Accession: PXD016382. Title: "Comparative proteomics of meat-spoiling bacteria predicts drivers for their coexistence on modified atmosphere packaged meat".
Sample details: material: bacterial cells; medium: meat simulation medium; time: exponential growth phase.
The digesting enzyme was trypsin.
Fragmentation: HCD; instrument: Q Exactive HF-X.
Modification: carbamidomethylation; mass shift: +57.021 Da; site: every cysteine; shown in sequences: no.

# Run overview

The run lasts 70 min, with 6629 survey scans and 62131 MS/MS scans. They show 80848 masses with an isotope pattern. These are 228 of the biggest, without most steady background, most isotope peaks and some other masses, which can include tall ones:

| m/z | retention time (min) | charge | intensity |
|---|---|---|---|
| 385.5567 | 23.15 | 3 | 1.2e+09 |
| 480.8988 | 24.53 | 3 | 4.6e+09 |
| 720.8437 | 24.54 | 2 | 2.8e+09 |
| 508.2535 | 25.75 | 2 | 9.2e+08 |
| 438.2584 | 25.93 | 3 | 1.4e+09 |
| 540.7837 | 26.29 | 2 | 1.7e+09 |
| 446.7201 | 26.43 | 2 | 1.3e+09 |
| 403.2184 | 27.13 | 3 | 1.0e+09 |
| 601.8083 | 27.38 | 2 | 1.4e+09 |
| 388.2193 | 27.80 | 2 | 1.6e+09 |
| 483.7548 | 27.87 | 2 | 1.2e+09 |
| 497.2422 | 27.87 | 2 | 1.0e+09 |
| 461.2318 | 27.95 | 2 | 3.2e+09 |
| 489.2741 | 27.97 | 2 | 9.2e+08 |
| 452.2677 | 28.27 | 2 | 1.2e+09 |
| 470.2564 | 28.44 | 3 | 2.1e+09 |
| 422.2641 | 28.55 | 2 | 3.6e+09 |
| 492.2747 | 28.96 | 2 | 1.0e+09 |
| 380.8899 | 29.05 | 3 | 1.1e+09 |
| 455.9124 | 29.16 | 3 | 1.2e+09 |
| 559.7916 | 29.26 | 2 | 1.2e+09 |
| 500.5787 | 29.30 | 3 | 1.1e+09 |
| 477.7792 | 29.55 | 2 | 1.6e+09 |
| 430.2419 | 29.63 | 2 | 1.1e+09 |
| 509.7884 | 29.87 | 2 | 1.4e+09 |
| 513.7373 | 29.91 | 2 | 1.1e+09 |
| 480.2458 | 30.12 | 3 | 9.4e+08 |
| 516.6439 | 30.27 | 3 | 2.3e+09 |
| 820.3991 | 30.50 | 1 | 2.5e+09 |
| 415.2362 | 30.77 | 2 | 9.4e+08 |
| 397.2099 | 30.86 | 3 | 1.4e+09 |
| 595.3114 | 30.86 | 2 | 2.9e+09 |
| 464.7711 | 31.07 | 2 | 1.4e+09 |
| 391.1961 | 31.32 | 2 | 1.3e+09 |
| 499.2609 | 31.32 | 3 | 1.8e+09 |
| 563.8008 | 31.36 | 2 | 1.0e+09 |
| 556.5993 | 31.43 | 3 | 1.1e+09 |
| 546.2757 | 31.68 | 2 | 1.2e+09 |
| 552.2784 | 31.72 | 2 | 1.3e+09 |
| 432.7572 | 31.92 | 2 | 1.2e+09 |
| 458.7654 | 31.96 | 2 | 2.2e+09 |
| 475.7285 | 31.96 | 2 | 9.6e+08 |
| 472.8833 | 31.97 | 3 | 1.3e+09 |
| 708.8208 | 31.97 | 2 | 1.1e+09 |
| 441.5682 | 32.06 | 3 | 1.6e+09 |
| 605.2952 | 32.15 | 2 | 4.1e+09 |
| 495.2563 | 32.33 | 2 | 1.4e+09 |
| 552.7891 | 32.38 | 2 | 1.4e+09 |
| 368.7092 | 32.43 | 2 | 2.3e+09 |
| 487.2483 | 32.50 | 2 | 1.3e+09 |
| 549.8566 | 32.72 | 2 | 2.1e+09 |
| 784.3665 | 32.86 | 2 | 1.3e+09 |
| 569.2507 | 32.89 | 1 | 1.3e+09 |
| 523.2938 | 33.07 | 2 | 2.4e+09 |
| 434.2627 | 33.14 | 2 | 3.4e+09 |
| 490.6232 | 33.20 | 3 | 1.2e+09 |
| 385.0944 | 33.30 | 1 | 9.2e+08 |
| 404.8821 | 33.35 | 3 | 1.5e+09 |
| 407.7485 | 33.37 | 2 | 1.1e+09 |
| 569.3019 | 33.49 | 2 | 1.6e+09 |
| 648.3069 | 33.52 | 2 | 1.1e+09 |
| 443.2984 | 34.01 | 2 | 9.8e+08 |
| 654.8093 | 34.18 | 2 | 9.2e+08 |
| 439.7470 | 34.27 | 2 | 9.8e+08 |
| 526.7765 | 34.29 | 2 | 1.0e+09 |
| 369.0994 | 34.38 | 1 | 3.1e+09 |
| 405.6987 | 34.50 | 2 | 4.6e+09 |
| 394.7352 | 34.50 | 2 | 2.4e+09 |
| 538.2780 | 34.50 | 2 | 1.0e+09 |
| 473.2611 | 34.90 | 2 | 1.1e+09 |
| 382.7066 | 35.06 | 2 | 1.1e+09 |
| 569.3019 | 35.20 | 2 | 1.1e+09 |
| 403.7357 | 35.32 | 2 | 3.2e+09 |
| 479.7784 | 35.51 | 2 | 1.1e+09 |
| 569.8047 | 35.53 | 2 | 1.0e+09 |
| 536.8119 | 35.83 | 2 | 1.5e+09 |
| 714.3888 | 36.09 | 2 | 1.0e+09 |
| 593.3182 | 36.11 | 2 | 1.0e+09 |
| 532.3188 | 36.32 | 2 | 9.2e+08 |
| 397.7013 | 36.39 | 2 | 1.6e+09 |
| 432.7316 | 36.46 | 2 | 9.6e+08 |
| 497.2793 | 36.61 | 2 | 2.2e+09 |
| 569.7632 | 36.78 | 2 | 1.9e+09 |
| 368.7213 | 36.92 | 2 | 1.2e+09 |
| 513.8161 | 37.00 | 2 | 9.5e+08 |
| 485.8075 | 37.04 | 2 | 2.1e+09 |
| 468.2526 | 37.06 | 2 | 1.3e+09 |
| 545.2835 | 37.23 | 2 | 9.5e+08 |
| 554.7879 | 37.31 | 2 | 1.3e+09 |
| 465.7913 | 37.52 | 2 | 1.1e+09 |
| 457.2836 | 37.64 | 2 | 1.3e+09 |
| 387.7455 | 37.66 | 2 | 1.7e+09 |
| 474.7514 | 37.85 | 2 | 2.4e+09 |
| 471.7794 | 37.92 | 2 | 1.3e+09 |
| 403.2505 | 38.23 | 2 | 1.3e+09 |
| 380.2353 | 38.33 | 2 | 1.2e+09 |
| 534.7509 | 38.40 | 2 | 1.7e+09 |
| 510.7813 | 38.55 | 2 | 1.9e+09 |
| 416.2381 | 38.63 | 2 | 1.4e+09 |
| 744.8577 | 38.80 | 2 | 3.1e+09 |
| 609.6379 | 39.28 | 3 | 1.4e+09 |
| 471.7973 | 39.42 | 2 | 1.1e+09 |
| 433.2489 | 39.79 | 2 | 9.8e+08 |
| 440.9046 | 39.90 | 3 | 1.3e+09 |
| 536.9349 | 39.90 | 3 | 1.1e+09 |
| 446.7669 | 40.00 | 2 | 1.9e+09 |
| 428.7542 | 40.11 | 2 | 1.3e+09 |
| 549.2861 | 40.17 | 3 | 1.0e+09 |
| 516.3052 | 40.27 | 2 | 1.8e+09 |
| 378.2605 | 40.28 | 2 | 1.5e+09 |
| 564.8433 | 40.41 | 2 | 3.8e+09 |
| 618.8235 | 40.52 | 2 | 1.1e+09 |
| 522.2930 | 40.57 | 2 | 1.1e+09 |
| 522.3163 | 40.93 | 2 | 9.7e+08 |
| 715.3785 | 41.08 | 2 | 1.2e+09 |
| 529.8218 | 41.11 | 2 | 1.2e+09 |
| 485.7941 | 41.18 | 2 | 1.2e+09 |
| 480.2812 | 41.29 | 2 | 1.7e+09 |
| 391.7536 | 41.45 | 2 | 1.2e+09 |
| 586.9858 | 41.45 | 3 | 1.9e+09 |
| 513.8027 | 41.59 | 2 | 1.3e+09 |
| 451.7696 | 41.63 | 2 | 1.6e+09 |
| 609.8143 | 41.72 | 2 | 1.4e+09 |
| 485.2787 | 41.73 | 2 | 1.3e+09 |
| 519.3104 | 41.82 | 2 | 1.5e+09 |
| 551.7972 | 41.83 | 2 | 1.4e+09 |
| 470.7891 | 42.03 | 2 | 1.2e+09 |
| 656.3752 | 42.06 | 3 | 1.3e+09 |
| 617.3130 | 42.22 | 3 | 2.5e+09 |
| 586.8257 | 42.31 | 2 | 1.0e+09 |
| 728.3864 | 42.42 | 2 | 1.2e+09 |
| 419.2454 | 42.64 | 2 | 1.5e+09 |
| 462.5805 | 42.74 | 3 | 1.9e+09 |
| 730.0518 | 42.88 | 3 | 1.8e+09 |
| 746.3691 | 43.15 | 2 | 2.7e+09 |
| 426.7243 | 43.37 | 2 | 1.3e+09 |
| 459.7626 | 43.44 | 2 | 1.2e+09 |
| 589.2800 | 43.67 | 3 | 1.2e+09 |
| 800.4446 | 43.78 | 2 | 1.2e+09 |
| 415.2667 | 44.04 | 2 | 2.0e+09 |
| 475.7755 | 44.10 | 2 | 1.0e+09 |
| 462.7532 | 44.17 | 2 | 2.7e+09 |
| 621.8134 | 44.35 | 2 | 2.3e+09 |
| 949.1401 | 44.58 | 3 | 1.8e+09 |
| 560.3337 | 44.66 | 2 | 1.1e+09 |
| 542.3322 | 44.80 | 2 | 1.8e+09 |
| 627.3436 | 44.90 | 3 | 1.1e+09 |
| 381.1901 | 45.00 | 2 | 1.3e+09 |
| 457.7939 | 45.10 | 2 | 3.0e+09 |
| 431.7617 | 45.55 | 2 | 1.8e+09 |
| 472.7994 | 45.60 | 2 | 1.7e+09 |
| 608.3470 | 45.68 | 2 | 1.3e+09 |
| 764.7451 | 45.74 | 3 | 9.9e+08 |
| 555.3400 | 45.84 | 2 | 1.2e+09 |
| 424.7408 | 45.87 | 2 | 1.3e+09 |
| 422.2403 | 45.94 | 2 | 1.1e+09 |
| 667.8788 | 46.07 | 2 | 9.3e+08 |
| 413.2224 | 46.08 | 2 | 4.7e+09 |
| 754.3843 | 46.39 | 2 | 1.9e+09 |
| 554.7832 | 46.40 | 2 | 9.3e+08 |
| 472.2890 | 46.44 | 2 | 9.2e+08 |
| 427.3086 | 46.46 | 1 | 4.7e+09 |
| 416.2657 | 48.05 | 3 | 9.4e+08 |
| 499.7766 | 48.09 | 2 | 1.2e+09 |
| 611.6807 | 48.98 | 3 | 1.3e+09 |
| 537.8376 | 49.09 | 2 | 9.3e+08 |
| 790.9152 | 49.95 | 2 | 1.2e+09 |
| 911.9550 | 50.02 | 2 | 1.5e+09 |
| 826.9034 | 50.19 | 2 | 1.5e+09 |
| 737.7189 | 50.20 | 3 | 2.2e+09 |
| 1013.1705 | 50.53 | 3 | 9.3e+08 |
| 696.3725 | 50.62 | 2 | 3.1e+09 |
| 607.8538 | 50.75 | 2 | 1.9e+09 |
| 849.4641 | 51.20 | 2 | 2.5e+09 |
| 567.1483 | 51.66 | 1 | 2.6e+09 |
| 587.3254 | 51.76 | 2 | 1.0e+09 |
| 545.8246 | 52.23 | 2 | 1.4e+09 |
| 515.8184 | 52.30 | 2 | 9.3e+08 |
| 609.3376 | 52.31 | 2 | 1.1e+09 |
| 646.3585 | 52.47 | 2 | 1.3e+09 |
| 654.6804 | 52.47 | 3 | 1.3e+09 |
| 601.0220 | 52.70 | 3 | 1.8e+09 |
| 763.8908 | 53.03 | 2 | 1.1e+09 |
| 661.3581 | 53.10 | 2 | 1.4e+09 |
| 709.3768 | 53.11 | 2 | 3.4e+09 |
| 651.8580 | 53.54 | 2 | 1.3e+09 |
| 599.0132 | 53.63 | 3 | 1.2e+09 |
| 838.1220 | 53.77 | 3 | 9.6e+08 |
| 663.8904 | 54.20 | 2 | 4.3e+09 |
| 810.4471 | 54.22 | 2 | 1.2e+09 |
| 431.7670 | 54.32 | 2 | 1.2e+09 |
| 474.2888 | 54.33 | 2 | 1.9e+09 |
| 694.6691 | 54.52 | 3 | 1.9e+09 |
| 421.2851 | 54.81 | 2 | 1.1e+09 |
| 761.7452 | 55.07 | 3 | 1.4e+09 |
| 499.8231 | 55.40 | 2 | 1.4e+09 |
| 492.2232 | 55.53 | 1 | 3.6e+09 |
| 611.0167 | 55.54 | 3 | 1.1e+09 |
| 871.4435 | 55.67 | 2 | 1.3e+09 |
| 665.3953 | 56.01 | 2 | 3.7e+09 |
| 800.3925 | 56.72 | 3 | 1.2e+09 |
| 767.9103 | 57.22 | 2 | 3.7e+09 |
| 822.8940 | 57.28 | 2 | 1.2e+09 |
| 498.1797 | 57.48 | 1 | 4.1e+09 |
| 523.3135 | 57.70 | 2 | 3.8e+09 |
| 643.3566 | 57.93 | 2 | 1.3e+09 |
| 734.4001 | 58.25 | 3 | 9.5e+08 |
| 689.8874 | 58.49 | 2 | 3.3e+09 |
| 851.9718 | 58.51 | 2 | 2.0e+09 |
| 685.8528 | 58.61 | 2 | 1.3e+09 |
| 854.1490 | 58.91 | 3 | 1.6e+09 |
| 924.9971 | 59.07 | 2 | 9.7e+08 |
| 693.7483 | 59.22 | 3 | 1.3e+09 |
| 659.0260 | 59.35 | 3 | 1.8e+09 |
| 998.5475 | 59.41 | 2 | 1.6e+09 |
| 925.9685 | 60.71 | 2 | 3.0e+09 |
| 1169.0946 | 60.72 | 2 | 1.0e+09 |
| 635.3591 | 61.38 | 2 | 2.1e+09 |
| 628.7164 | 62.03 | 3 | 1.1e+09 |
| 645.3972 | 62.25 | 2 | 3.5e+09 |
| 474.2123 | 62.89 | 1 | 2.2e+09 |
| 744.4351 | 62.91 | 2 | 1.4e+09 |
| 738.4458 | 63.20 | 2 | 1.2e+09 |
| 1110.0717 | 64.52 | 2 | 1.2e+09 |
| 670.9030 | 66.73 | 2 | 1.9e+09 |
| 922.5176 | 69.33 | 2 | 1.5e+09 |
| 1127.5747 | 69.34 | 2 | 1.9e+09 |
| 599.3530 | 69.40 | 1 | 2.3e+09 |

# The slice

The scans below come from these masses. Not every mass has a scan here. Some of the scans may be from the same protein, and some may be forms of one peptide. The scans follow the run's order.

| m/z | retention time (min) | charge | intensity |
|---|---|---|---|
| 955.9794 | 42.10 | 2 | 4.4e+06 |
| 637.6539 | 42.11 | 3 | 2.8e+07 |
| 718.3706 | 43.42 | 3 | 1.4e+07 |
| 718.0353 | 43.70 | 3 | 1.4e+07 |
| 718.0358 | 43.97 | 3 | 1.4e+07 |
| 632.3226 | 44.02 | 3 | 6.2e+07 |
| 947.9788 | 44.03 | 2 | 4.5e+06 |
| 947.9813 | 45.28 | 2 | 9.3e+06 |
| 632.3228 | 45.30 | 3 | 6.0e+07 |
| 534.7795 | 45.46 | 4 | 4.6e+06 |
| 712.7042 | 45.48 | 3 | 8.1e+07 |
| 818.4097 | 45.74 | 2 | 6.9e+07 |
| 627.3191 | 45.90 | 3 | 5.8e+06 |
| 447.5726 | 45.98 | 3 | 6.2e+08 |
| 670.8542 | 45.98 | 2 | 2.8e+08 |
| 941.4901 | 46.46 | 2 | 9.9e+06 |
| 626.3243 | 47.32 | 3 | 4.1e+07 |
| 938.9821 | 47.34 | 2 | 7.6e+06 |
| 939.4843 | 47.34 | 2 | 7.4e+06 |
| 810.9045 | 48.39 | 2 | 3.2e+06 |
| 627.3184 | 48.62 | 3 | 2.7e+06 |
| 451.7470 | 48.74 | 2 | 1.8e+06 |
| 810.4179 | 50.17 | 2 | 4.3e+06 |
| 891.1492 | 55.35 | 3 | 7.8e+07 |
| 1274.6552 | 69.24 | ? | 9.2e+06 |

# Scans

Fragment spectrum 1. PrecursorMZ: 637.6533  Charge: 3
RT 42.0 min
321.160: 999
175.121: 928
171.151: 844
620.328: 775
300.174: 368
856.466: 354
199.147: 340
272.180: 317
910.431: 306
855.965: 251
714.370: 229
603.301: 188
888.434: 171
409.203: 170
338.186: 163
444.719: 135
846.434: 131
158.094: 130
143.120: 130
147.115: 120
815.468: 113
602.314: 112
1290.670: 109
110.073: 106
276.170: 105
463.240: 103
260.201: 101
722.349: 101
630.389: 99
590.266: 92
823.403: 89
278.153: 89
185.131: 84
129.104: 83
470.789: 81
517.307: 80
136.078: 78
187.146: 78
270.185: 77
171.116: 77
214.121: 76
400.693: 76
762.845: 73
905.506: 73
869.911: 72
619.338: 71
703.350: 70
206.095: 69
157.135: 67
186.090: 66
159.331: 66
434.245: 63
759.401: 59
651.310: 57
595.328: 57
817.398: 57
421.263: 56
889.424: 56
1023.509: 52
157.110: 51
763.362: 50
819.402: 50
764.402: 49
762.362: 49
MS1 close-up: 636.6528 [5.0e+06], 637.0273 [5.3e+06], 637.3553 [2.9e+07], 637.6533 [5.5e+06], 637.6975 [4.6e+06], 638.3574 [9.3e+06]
Proposed peptide: M[Oxidation]KANELNALSTAEM[Oxidation]VEK
Confidence: fairly confident
Protein: Large ribosomal subunit protein uL29 (rpmC, A0AAW9K7R5)
Peaks accounted for:
129.104 y1-H2O
147.115 y1
400.693 b7-NH3 2+
409.203 b7 2+
444.719 b8 2+
590.266 b5
651.310 y5
703.350 b6
722.349 y6
759.401 y7-CH4SO
817.398 b7
823.403 y7
846.434 y8-CH4SO
888.434 b8
910.431 y8
1023.509 y9
Another precursor seems to contribute: VVALVHGETSTGQIQELK, 3+, precursor 637.03. Ions: b2 199.147, y2 260.201, b3 270.185, y4 517.307, y5 630.389, y7 815.468, y12 1290.670

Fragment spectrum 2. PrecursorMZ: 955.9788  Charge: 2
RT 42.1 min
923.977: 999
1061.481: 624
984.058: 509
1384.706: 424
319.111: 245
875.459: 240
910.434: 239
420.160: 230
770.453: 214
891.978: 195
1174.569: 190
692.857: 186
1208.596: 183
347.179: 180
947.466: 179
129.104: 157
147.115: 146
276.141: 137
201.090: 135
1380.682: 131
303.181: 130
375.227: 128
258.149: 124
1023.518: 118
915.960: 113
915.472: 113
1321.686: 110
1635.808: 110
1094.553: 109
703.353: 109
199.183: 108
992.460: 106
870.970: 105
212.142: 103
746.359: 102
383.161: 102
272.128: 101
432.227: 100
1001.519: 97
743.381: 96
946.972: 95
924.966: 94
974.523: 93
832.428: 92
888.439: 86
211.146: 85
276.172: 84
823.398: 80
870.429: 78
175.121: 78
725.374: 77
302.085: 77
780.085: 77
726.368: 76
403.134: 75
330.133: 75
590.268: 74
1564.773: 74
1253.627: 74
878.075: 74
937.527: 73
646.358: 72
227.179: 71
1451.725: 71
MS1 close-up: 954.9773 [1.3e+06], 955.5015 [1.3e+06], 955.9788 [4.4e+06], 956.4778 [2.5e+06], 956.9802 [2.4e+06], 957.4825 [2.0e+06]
The same neutral mass as scan 1, in a different charge state and at about the same time. The peaks in common include scan 1's b5, b6, b8, y1, y7, y8 and y9.
Proposed peptide: M[Oxidation]KANELNALSTAEM[Oxidation]VEK
Confidence: confident
Protein: Large ribosomal subunit protein uL29 (rpmC, A0AAW9K7R5)
Peaks accounted for:
129.104 y1-H2O
147.115 y1
212.142 b2-CH4SO
258.149 y2-H2O
276.141 b2
347.179 b3
375.227 y3
590.268 b5
703.353 b6
823.398 y7
870.429 b8-H2O
888.439 b8
910.434 y8
923.977 parent-CH4SO 2+
937.527 b9-CH4SO
946.972 parent-H2O 2+
947.466 parent-NH3 2+
1001.519 b9
1023.518 y9
1094.553 y10
1208.596 y11
1321.686 y12
1564.773 y14
1635.808 y15

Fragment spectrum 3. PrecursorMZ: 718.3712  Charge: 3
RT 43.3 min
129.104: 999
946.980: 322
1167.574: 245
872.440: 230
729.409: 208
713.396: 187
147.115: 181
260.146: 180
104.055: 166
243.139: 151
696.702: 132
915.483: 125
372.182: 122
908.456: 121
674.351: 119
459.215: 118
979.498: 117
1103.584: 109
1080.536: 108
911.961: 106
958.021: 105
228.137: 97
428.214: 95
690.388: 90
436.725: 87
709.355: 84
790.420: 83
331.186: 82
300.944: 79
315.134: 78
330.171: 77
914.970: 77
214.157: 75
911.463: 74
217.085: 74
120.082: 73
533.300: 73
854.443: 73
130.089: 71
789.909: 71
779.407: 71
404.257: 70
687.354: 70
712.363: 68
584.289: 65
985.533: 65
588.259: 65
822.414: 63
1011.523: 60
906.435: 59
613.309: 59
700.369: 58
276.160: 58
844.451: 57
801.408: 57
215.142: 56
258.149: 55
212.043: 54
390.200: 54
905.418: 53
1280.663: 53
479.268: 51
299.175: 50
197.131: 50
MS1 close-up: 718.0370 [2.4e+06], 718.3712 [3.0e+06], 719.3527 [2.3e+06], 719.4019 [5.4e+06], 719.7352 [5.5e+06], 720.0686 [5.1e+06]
Proposed peptide: MKANELNALSTAEM[Oxidation]VEKEK at M+1
Confidence: confident
Protein: Large ribosomal subunit protein uL29 (rpmC, A0AAW9K7R5)
Peaks accounted for:
104.055 Imm-M
129.104 y1-H2O
130.089 y1-NH3
147.115 y1
258.149 y2-H2O
260.146 b2
276.160 y2
299.175 int(LNA)
315.134 int(ANE)
331.186 b3
404.257 y3
428.214 b8-NH3 2+
436.725 b8 2+
533.300 y4
584.289 y10 2+
674.351 y18 3+
687.354 b6
696.702 parent-CH4SO 3+
712.363 parent-NH3 3+
779.407 y6
789.909 y14 2+
801.408 b7
844.451 a8
854.443 y15 2+
872.440 b8
908.456 y7
911.463 y16 2+
911.961 y16 2+ isotope
946.980 y17 2+
979.498 y8
985.533 b9
1080.536 y9
1167.574 y10
1280.663 y11

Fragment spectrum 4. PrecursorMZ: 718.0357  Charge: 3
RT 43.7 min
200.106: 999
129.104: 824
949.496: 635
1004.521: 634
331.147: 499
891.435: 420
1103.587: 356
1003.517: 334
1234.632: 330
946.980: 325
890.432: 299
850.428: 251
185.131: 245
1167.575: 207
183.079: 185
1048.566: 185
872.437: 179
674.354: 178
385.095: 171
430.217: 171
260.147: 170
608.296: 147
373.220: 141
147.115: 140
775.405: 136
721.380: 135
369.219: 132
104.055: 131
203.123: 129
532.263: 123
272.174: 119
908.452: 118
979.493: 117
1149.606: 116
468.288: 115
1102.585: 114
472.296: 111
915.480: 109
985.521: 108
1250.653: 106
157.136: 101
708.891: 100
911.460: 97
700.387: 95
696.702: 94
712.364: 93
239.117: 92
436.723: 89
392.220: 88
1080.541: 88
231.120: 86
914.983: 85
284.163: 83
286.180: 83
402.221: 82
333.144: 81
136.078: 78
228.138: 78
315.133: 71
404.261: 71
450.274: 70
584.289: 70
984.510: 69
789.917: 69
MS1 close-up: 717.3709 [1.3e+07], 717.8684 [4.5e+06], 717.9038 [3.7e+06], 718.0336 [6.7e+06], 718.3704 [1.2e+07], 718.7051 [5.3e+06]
Proposed peptide: MKANELNALSTAEM[Oxidation]VEKEK
Confidence: confident
Protein: Large ribosomal subunit protein uL29 (rpmC, A0AAW9K7R5)
Peaks accounted for:
104.055 Imm-M
129.104 y1-H2O
147.115 y1
260.147 b2
404.261 y3
436.723 b8 2+
532.263 y9-NH3 2+
584.289 y10 2+
674.354 y18 3+
696.702 parent-CH4SO 3+
712.364 parent-NH3 3+
789.917 y14 2+
872.437 b8
890.432 y7-H2O
891.435 y7-NH3
908.452 y7
911.460 y16 2+
914.983 y17-CH4SO 2+
915.480 y17-CH4SO 2+ isotope
946.980 y17 2+
979.493 y8
985.521 b9
1080.541 y9
1167.575 y10
Another precursor seems to contribute: IATTVVELSETGSK, 2+, precursor 717.90. Ions: b2 185.131, b3 286.180, y4 392.220, y6 608.296, y7 721.380, y8 850.428, y9 949.496, y10 1048.566

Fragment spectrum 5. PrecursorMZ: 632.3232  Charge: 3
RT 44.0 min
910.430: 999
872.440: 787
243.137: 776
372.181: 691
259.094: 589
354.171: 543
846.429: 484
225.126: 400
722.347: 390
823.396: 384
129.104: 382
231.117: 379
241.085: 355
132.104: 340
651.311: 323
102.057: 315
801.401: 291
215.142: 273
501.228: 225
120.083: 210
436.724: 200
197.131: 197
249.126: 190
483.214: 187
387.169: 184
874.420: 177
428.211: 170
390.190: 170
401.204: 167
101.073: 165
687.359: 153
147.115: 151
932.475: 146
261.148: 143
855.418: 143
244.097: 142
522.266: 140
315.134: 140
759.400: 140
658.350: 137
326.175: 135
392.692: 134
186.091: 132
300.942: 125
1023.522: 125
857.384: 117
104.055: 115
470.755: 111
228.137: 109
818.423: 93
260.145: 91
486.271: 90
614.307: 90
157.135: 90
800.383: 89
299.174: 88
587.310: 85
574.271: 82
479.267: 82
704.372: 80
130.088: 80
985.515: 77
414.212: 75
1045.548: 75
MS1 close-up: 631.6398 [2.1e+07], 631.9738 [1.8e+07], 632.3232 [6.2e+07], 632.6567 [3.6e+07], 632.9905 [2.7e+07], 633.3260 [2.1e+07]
Against scan 1, this peptide measures about 15.99 Da lighter. Shared peaks include scan 1's y1, y5, y6, y7, y8 and y9. Shifted by that mass, divided by the ion's charge: scan 1's b5 to 574.271, b6 to 687.359, b7 to 801.401, b7 2+ to 401.204, b8 to 872.440.
Proposed peptide: MKANELNALSTAEM[Oxidation]VEK
Confidence: confident
Protein: Large ribosomal subunit protein uL29 (rpmC, A0AAW9K7R5)
Peaks accounted for:
102.057 Imm-E
104.055 Imm-M
129.104 y1-H2O
130.088 y1-NH3
147.115 y1
260.145 b2
299.174 int(LNA)
315.134 int(ANE)
392.692 b7-NH3 2+
401.204 b7 2+
428.211 b8-NH3 2+
436.724 b8 2+
522.266 y4
574.271 b5
587.310 b11 2+
614.307 b12-NH3 2+
651.311 y5
658.350 y6-CH4SO
687.359 b6
722.347 y6
759.400 y7-CH4SO
801.401 b7
823.396 y7
846.429 y8-CH4SO
855.418 b8-NH3
872.440 b8
910.430 y8
1023.522 y9
Another precursor seems to contribute: EFQENEALNNAFTHTK, 3+, precursor 631.64. Ions: y4 486.271, y7 818.423, y8 932.475, y9 1045.548

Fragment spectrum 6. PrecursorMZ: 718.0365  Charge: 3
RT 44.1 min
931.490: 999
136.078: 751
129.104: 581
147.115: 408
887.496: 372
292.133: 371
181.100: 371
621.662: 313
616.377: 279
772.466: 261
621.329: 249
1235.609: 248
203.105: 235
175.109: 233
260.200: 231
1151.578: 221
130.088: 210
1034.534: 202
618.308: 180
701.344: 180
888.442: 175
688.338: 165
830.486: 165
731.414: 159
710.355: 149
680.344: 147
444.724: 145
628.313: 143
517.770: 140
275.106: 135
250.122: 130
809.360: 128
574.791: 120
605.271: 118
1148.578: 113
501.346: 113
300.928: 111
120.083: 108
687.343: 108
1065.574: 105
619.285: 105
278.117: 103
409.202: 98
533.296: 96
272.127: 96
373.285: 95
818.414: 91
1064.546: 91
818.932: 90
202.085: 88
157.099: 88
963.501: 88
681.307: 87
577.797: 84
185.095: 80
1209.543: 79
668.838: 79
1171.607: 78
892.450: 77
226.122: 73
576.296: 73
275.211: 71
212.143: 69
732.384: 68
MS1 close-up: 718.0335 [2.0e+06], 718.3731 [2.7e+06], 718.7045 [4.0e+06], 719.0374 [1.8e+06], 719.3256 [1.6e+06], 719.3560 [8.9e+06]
Against scan 2, this peptide measures about 241.14 Da heavier. Recurring here: scan 2's b8 and y1. Moved by the same mass: scan 2's y7 to 1064.546 (y9 here), y8 to 1151.578 (y10 here).
Proposed peptide: M[Oxidation]KANELNALSTAEMVEKEK
Confidence: fairly confident
Protein: Large ribosomal subunit protein uL29 (rpmC, A0AAW9K7R5)
Peaks accounted for:
129.104 y1-H2O
130.088 y1-NH3
147.115 y1
212.143 b2-CH4SO
409.202 b7 2+
444.724 b8 2+
533.296 y4
576.296 y10 2+
888.442 b8
892.450 y7
963.501 y8
1064.546 y9
1151.578 y10
1171.607 b11-H2O

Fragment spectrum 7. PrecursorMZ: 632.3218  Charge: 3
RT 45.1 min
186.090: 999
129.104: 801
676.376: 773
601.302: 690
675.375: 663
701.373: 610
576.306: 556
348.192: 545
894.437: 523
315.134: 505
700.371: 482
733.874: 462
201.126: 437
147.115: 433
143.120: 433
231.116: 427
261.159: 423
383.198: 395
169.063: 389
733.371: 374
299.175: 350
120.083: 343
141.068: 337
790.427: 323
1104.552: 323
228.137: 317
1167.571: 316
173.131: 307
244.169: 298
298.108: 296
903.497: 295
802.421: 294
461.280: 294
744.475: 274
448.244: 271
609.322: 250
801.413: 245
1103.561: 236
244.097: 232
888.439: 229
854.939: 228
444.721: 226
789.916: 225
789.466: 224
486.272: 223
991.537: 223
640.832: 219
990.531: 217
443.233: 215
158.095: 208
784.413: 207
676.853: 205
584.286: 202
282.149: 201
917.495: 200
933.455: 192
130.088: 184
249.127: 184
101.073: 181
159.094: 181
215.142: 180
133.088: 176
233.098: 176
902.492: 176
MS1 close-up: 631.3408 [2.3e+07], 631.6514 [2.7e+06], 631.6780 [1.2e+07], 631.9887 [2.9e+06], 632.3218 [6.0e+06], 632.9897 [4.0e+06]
Compared with scan 1, this peptide measures about 15.99 Da lighter. Recurring here: scan 1's b8, b8 2+ and y1. Shifted by that mass: scan 1's y8 to 894.437.
Proposed peptide: M[Oxidation]KANELNALSTAEMVEK
Confidence: fairly confident
Protein: Large ribosomal subunit protein uL29 (rpmC, A0AAW9K7R5)
Peaks accounted for:
129.104 y1-H2O
130.088 y1-NH3
147.115 y1
231.116 b4 2+
444.721 b8 2+
888.439 b8
894.437 y8
Another precursor seems to contribute: TRDIDVTTSNLVDISNK, 3+, precursor 631.00. Ions: y2 261.159, y3 348.192, y4 461.280, b4 486.272, y5 576.306, b5 601.302, y6 675.375, b6 700.371

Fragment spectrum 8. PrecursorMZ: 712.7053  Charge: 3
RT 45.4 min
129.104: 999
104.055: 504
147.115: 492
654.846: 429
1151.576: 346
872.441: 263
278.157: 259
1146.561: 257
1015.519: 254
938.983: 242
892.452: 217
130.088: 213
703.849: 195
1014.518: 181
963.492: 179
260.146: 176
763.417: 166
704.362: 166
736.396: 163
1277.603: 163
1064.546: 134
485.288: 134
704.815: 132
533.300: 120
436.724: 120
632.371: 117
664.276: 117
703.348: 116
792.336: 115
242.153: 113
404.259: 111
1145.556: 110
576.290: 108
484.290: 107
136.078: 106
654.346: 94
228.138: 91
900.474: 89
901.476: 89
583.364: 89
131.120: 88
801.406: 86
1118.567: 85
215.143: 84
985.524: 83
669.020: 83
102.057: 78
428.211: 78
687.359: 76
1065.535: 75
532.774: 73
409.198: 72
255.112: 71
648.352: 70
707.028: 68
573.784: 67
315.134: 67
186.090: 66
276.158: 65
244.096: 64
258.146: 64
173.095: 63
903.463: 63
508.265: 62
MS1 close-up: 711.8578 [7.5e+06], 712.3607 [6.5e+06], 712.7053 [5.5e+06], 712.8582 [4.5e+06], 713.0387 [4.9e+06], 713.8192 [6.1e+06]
Relative to scan 4, this peptide measures about 15.99 Da lighter. The peaks in common include scan 4's b2, b8, b8 2+, b9, y1 and y3. Shifted by that mass, divided by the ion's charge: scan 4's y7 to 892.452, y8 to 963.492, y9 to 1064.546, y10 to 1151.576, y10 2+ to 576.290.
Proposed peptide: MKANELNALSTAEMVEKEK
Confidence: confident
Protein: Large ribosomal subunit protein uL29 (rpmC, A0AAW9K7R5)
Peaks accounted for:
102.057 Imm-E
104.055 Imm-M
129.104 y1-H2O
130.088 y1-NH3
147.115 y1
173.095 int(TA)
186.090 int(AN)
228.138 int(LN)
244.096 int(NE)
258.146 y2-H2O
260.146 b2
276.158 y2
315.134 int(ANE)
404.259 y3
428.211 b8-NH3 2+
436.724 b8 2+
532.774 y9 2+
533.300 y4
576.290 y10 2+
632.371 y5
669.020 y18 3+
687.359 b6
707.028 parent-NH3 3+
763.417 y6
801.406 b7
872.441 b8
892.452 y7
903.463 y16 2+
938.983 y17 2+
963.492 y8
985.524 b9
1064.546 y9
1151.576 y10

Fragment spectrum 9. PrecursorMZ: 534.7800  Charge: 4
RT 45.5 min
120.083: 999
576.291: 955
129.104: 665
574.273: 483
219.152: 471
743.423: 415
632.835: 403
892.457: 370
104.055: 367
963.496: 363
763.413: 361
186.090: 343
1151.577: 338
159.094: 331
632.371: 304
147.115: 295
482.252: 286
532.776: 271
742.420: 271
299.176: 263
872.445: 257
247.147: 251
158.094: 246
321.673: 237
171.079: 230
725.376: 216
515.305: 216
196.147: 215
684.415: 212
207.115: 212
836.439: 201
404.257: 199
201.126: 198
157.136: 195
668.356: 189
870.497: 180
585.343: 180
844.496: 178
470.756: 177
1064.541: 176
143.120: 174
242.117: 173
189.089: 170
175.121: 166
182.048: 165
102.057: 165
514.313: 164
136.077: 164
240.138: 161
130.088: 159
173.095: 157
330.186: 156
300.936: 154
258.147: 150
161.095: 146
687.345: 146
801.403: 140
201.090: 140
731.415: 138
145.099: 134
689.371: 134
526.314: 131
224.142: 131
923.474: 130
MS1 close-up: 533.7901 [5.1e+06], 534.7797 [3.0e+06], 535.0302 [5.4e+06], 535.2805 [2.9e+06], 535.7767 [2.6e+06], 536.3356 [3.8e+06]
Same neutral mass as scan 8, in a different charge state and at about the same time. Shared peaks include that scan's y5, y6, y7, y8, y9, y9 2+, y10 and y10 2+.
Proposed peptide: MKANELNALSTAEMVEKEK
Confidence: confident
Protein: Large ribosomal subunit protein uL29 (rpmC, A0AAW9K7R5)
Peaks accounted for:
102.057 Imm-E
104.055 Imm-M
129.104 y1-H2O
130.088 y1-NH3
147.115 y1
258.147 y2-H2O
299.176 int(LNA)
404.257 y3
482.252 y8 2+
532.776 y9 2+
574.273 b5
576.291 y10 2+
632.371 y5
632.835 y11 2+
668.356 y12 2+
687.345 b13 2+
725.376 y13 2+
763.413 y6
801.403 b7
872.445 b8
892.457 y7
963.496 y8
1064.541 y9
1151.577 y10

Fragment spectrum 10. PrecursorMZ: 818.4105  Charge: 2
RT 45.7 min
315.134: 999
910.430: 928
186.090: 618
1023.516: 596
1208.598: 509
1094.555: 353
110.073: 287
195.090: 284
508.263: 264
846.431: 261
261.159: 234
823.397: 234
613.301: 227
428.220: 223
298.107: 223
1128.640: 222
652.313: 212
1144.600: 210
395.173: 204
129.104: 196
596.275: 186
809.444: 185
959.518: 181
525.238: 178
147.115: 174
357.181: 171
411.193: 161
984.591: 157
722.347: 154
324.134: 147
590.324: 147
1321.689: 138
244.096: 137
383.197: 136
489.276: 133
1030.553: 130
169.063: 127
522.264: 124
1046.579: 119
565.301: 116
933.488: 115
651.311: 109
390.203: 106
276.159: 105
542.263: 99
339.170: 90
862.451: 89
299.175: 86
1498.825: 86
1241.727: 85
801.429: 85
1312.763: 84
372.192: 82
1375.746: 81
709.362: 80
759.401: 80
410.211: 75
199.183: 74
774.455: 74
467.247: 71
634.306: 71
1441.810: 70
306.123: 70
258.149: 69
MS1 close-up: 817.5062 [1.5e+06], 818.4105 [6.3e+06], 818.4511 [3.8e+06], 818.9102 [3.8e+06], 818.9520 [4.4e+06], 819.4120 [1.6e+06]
Relative to scan 5, this peptide measures about 259.14 Da lighter. Shared peaks include that scan's y1, y4, y5, y6, y7, y8 and y9. Shifted by that mass: scan 5's b5 to 315.134 (b3 here), b6 to 428.220 (b4 here), b7 to 542.263 (b5 here), b8 to 613.301 (b6 here).
Proposed peptide: ANELNALSTAEM[Oxidation]VEK
Confidence: confident
Protein: Large ribosomal subunit protein uL29 (rpmC, A0AAW9K7R5)
Peaks accounted for:
129.104 y1-H2O
147.115 y1
169.063 b2-NH3
186.090 b2
244.096 int(NE)
258.149 y2-H2O
276.159 y2
298.107 b3-NH3
299.175 int(LNA)
315.134 b3
339.170 int(NEL-H2O)
357.181 int(NEL)
410.211 b4-H2O
411.193 b4-NH3
428.220 b4
522.264 y4
525.238 b5-NH3
542.263 b5
596.275 b6-NH3
613.301 b6
651.311 y5
709.362 b7-NH3
722.347 y6
759.401 y7-CH4SO
823.397 y7
846.431 y8-CH4SO
910.430 y8
959.518 y9-CH4SO
1023.516 y9
1030.553 y10-CH4SO
1094.555 y10
1144.600 y11-CH4SO
1208.598 y11
1321.689 y12
Another precursor seems to contribute: HGEALGSPIALTVENK, 2+, precursor 818.45. Ions: b2 195.090, y2 261.159, b3 324.134, y3 390.203, b4 395.173, y4 489.276, y5 590.324, b7 652.313, b9 862.451, b10 933.488, y9 984.591, b11 1046.579, y11 1128.640, y12 1241.727, y13 1312.763, b14 1375.746, y14 1441.810, y15 1498.825

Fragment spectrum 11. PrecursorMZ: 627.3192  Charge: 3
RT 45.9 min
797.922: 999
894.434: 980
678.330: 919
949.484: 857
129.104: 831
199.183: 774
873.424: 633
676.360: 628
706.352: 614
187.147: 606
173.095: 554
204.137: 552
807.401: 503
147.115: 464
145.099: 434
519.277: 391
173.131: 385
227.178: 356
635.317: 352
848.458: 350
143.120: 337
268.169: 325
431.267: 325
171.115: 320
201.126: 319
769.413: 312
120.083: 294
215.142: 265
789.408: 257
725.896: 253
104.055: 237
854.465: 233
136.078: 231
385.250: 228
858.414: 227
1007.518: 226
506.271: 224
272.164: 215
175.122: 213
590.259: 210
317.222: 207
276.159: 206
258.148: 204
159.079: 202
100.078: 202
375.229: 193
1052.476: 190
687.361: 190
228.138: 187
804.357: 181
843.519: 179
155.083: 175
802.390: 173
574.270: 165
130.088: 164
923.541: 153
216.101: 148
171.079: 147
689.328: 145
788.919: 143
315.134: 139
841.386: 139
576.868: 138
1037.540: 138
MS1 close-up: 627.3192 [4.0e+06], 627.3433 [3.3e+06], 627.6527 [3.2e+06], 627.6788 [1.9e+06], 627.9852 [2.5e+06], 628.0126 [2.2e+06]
Against scan 7, this peptide measures about 15.01 Da lighter. Recurring here: that scan's y1 and y8. Shifted by that mass: scan 7's b8 to 873.424.
Proposed peptide: MKANELN[Deamidated]ALSTAEMVEK
Confidence: confident
Protein: Large ribosomal subunit protein uL29 (rpmC, A0AAW9K7R5)
Peaks accounted for:
104.055 Imm-M
129.104 y1-H2O
130.088 y1-NH3
147.115 y1
258.148 y2-H2O
272.164 int(ALS)
276.159 y2
315.134 int(ANE)
375.229 y3
506.271 y4
574.270 b5
635.317 y5
687.361 b6
689.328 y6-NH3
706.352 y6
802.390 b7
807.401 y7
858.414 b16-H2O 2+
873.424 b8
894.434 y8
1007.518 y9

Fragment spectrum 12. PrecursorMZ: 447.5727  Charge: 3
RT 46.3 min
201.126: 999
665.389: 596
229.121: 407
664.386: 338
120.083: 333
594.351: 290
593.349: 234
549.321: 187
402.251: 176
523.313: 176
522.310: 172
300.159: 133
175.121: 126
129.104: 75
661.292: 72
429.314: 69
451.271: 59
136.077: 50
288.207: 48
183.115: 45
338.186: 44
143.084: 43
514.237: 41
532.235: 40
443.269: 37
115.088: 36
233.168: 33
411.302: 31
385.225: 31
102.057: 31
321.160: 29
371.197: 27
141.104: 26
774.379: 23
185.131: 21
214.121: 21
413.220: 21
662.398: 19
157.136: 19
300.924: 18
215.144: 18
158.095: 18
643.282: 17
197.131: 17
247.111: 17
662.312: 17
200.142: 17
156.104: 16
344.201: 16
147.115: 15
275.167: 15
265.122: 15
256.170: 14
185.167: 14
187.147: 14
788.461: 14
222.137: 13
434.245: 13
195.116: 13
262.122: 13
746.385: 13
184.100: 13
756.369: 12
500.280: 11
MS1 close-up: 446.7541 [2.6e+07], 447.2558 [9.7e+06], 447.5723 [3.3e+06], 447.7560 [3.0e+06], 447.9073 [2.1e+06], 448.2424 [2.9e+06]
Proposed peptide: EYKEELFNLR
Confidence: confident
Protein: Large ribosomal subunit protein uL29 (rpmC, A0AAW9K7R5)
Peaks accounted for:
102.057 a1
120.083 Imm-F
136.077 Imm-Y
158.095 y1-NH3
175.121 y1
265.122 a2
275.167 y4 2+
288.207 y2
385.225 y3-NH3
402.251 y3
500.280 int(KEEL)
549.321 y4
661.292 b5-H2O
774.379 b6-H2O

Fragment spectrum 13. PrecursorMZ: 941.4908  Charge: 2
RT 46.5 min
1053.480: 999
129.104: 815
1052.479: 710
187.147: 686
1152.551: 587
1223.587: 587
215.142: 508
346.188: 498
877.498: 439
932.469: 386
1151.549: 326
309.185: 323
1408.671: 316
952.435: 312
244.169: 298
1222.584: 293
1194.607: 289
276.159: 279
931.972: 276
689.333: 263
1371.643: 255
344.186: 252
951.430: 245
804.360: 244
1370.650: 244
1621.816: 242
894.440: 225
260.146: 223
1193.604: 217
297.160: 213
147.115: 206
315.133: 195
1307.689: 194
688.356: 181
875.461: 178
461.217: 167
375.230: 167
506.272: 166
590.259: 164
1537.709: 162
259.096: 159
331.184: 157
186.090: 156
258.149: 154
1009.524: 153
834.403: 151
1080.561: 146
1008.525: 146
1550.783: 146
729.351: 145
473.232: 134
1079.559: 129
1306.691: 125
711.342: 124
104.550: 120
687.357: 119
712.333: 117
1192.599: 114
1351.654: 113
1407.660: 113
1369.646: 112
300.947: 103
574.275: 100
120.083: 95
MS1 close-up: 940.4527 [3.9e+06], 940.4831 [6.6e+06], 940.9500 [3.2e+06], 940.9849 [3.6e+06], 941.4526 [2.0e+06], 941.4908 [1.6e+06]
Proposed peptide: MKANELNALSTAEMVEK at M+3
Confidence: fairly confident
Protein: Large ribosomal subunit protein uL29 (rpmC, A0AAW9K7R5)
Peaks accounted for:
129.104 y1-H2O
147.115 y1
258.149 y2-H2O
260.146 b2
276.159 y2
331.184 b3
375.230 y3
506.272 y4
574.275 b5
687.357 b6
688.356 b6 isotope
689.333 y6-NH3
894.440 y8
1192.599 y11
1193.604 y11 isotope
1194.607 y11 2nd isotope

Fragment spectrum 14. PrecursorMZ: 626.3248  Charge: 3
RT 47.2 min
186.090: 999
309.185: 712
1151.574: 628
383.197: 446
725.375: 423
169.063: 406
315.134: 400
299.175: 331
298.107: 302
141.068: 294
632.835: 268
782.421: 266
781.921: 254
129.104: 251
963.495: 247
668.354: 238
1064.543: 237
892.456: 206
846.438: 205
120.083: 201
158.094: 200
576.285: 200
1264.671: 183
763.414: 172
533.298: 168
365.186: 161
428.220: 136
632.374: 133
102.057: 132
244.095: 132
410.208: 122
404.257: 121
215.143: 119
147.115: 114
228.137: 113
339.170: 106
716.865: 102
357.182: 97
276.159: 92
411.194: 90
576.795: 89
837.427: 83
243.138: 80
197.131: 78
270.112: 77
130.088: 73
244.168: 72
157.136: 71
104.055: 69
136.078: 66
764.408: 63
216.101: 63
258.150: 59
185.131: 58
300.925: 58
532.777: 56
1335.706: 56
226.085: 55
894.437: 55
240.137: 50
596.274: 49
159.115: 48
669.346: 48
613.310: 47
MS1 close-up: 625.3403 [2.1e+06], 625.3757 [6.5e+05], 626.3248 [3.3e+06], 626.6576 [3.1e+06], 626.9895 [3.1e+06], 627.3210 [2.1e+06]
Against scan 9, the neutral mass is about 259.14 Da lighter. The peaks in common include scan 9's y8, y9, y9 2+, y10, y10 2+, y11 2+, y12 2+ and y13 2+. Shifted by that mass: scan 9's b5 to 315.134 (b3 here), b8 to 613.310 (b6 here).
Proposed peptide: ANELNALSTAEMVEKEK
Confidence: confident
Protein: Large ribosomal subunit protein uL29 (rpmC, A0AAW9K7R5)
Peaks accounted for:
102.057 Imm-E
104.055 Imm-M
129.104 y1-H2O
130.088 y1-NH3
147.115 y1
157.136 int(AL-CO)
158.094 a2
169.063 b2-NH3
185.131 int(AL)
186.090 b2
215.143 int(EL-CO)
216.101 int(NE-CO)
226.085 int(NE-H2O)
228.137 int(LN)
243.138 int(EL)
244.095 int(NE)
258.150 y2-H2O
276.159 y2
298.107 b3-NH3
299.175 int(LNA)
315.134 b3
339.170 int(NEL-H2O)
357.182 int(NEL)
404.257 y3
410.208 b4-H2O
411.194 b4-NH3
428.220 b4
532.777 y9 2+
533.298 y4
576.285 y10 2+
596.274 b6-NH3
613.310 b6
632.374 y5
632.835 y11 2+
668.354 y12 2+
716.865 y13-NH3 2+
725.375 y13 2+
763.414 y6
781.921 y14 2+
782.421 y14 2+ isotope
837.427 y15-H2O 2+
846.438 y15 2+
892.456 y7
963.495 y8
1064.543 y9
1151.574 y10
1264.671 y11
1335.706 y12

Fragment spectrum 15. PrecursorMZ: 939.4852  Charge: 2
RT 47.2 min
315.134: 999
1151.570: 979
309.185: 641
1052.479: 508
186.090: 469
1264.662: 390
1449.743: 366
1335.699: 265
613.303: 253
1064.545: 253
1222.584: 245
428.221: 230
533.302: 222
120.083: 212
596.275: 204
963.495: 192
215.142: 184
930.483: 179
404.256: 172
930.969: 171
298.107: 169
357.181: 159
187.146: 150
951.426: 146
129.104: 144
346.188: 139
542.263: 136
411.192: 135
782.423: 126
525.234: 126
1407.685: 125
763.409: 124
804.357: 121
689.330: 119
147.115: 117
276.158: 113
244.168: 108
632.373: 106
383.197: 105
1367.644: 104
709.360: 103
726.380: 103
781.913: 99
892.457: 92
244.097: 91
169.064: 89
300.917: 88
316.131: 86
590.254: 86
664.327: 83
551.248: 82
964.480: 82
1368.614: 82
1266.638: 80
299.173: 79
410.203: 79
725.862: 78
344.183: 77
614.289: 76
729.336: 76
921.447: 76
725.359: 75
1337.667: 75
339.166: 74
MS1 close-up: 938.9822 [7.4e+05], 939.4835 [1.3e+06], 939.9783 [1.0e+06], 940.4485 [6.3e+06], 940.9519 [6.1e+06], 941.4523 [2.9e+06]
Proposed peptide: ANELNALSTAEMVEKEK at M+1
Confidence: confident
Protein: Large ribosomal subunit protein uL29 (rpmC, A0AAW9K7R5)
Peaks accounted for:
129.104 y1-H2O
147.115 y1
169.064 b2-NH3
186.090 b2
244.097 int(NE)
276.158 y2
298.107 b3-NH3
315.134 b3
357.181 int(NEL)
404.256 y3
410.203 b4-H2O
411.192 b4-NH3
428.221 b4
525.234 b5-NH3
533.302 y4
542.263 b5
596.275 b6-NH3
613.303 b6
632.373 y5
709.360 b7-NH3
726.380 b7
763.409 y6
781.913 y14 2+
892.457 y7
963.495 y8
1064.545 y9
1151.570 y10
1264.662 y11
1335.699 y12
1449.743 y13

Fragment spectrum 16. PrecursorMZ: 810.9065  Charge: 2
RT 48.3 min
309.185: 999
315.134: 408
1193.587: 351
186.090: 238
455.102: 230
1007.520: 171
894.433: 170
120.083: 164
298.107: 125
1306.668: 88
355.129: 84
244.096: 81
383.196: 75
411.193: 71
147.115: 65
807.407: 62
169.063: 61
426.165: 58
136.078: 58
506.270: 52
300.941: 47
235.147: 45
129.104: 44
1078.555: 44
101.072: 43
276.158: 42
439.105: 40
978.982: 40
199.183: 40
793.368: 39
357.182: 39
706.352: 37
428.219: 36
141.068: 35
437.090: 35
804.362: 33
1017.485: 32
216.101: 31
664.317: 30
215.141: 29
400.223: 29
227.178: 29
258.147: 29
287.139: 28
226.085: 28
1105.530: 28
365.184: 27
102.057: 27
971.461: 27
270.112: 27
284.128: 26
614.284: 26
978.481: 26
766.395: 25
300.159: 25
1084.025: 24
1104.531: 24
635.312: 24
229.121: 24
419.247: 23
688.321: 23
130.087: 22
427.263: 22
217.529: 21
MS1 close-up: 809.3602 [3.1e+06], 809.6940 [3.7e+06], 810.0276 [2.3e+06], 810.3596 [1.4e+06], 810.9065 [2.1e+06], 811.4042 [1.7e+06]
Compared with scan 11, this peptide measures about 259.14 Da lighter. Shared peaks include that scan's y1, y2, y4, y5, y6, y7, y8 and y9. Shifted by that mass: that scan's b5 to 315.134 (b3 here), b6 to 428.219 (b4 here), b8 to 614.284 (b6 here).
Proposed peptide: ANELN[Deamidated]ALSTAEMVEK
Confidence: confident
Protein: Large ribosomal subunit protein uL29 (rpmC, A0AAW9K7R5)
Peaks accounted for:
102.057 Imm-E
129.104 y1-H2O
130.087 y1-NH3
147.115 y1
169.063 b2-NH3
186.090 b2
216.101 int(NE-CO)
226.085 int(NE-H2O)
229.121 int(LN[Deamidated])
244.096 int(NE)
258.147 y2-H2O
276.158 y2
287.139 a3
298.107 b3-NH3
300.159 int(LN[Deamidated]A)
315.134 b3
357.182 int(NEL)
400.223 a4
411.193 b4-NH3
428.219 b4
506.270 y4
614.284 b6
635.312 y5
706.352 y6
807.407 y7
894.433 y8
1007.520 y9
1078.555 y10
1193.587 y11
1306.668 y12

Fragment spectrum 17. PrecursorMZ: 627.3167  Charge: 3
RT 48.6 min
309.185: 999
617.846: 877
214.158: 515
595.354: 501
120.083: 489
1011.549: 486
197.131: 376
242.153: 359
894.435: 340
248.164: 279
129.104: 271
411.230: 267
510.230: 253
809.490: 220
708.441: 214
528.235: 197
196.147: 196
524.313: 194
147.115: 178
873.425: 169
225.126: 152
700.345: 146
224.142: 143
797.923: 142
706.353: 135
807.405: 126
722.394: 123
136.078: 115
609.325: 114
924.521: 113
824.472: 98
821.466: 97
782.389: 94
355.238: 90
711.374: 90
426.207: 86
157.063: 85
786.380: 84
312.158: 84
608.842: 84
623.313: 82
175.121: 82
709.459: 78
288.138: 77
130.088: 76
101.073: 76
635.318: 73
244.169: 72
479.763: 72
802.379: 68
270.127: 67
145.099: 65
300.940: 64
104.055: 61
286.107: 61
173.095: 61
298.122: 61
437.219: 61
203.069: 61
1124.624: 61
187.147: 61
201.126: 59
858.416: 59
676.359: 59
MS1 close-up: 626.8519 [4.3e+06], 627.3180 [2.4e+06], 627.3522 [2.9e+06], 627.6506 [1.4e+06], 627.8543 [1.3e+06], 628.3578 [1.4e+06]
Proposed peptide: MKANELN[Deamidated]ALSTAEMVEK
Confidence: tentative
Other contenders: MKAN[Deamidated]ELNALSTAEMVEK [tentative]
Protein: Large ribosomal subunit protein uL29 (rpmC, A0AAW9K7R5)
Fragments explained for the leading candidate:
104.055 Imm-M
129.104 y1-H2O
130.088 y1-NH3
147.115 y1
437.219 b8 2+
623.313 b12 2+
635.318 y5
706.353 y6
802.379 b7
807.405 y7
858.416 b16-H2O 2+
873.425 b8
894.435 y8

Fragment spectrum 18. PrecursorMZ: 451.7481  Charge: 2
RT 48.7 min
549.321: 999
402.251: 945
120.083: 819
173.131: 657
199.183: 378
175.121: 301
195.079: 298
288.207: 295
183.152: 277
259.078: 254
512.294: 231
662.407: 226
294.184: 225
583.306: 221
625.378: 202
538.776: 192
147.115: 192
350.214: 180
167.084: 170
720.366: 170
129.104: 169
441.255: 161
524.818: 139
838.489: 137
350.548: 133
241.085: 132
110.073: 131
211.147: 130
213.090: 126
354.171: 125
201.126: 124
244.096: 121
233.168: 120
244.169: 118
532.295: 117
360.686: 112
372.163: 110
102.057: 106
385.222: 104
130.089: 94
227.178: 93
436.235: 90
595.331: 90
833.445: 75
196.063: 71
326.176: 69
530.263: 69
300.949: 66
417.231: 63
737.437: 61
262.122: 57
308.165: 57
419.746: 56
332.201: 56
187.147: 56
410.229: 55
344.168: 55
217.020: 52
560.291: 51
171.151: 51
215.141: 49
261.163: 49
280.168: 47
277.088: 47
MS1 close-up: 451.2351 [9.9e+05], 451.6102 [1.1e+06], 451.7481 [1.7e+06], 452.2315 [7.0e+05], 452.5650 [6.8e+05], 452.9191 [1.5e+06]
Proposed peptide: EE[Dehydrated]LFNLR
Confidence: tentative
Other contenders: E[Dehydrated]ELFNLR [tentative]
Protein: Large ribosomal subunit protein uL29 (rpmC, A0AAW9K7R5)
Fragments explained for the leading candidate:
102.057 a1
120.083 Imm-F
175.121 y1
213.090 a2
241.085 b2
288.207 y2
326.176 a3
354.171 b3
385.222 y3-NH3
402.251 y3
532.295 y4-NH3
549.321 y4
662.407 y5

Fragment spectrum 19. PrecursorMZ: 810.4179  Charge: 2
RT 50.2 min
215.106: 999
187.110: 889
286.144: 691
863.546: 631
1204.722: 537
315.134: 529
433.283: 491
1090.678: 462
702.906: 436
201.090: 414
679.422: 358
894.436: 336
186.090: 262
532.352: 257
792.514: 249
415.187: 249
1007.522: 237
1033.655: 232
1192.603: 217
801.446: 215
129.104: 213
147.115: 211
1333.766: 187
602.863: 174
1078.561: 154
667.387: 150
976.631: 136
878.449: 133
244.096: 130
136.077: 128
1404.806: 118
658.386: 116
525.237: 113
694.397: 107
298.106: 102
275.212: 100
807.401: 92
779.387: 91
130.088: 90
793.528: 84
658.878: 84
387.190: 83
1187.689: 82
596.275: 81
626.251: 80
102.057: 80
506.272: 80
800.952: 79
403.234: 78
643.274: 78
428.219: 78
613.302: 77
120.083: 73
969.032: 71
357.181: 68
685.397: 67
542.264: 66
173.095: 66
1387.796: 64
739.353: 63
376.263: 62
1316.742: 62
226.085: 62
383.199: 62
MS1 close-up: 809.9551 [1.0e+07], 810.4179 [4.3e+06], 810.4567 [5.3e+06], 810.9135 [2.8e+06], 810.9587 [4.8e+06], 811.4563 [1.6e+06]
Against scan 16, the neutral mass is about 0.98 Da lighter. The peaks in common include that scan's b3, b4, y1, y4, y7, y8, y9 and y10. Moved by the same mass: that scan's b6 to 613.302, y11 to 1192.603.
Proposed peptide: ANELNALSTAEMVEK
Confidence: fairly confident
Protein: Large ribosomal subunit protein uL29 (rpmC, A0AAW9K7R5)
Peaks accounted for:
102.057 Imm-E
129.104 y1-H2O
130.088 y1-NH3
147.115 y1
186.090 b2
298.106 b3-NH3
315.134 b3
357.181 int(NEL)
428.219 b4
506.272 y4
525.237 b5-NH3
542.264 b5
596.275 b6-NH3
613.302 b6
807.401 y7
894.436 y8
1007.522 y9
1078.561 y10
1192.603 y11
Another precursor seems to contribute: DVAENGGIALFVGTKK, 2+, precursor 809.95. Ions: b2 215.106, y2 275.212, b3 286.144, y3 376.263, b4 415.187, y4 433.283, y5 532.352, b7 643.274, y6 679.422, y7 792.514, y8 863.546, y9 976.631, y10 1033.655, y11 1090.678, y12 1204.722, y13 1333.766, y14 1404.806

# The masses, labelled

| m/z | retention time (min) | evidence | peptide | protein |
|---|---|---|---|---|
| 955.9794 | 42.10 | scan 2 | M[Oxidation]KANELNALSTAEM[Oxidation]VEK | rpmC |
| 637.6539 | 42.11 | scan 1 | M[Oxidation]KANELNALSTAEM[Oxidation]VEK | rpmC |
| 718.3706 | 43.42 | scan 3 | MKANELNALSTAEM[Oxidation]VEKEK at M+1 | rpmC |
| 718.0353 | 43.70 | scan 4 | MKANELNALSTAEM[Oxidation]VEKEK | rpmC |
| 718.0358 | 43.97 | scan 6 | M[Oxidation]KANELNALSTAEMVEKEK | rpmC |
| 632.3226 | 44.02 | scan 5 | MKANELNALSTAEM[Oxidation]VEK | rpmC |
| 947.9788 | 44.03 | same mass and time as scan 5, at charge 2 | MKANELNALSTAEM[Oxidation]VEK | rpmC |
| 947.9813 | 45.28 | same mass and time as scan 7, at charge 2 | M[Oxidation]KANELNALSTAEMVEK | rpmC |
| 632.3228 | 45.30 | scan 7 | M[Oxidation]KANELNALSTAEMVEK | rpmC |
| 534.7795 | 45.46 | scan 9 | MKANELNALSTAEMVEKEK | rpmC |
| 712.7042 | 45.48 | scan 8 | MKANELNALSTAEMVEKEK | rpmC |
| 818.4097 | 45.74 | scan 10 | ANELNALSTAEM[Oxidation]VEK | rpmC |
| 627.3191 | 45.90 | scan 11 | MKANELN[Deamidated]ALSTAEMVEK | rpmC |
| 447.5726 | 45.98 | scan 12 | EYKEELFNLR | rpmC |
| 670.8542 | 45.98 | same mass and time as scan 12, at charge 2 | EYKEELFNLR | rpmC |
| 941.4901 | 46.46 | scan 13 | MKANELNALSTAEMVEK at M+3 | rpmC |
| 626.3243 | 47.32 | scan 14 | ANELNALSTAEMVEKEK | rpmC |
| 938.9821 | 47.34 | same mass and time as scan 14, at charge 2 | ANELNALSTAEMVEKEK | rpmC |
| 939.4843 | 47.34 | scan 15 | ANELNALSTAEMVEKEK at M+1 | rpmC |
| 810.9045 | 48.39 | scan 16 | ANELN[Deamidated]ALSTAEMVEK | rpmC |
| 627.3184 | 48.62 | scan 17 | MKANELN[Deamidated]ALSTAEMVEK (site uncertain) | rpmC |
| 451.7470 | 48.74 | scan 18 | EE[Dehydrated]LFNLR (site uncertain) | rpmC |
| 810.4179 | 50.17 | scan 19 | ANELNALSTAEMVEK | rpmC |
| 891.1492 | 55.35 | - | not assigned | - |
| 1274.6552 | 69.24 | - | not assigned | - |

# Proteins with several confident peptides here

- Scans 1, 2, 3, 4, 5, 6, 7, 8, 9, 10, 11, 12, 13, 14, 15, 16, 17, 18 and 19: 6 peptides of Large ribosomal subunit protein uL29 (rpmC, A0AAW9K7R5). These scans cover residues 1-29 of its 64 residues.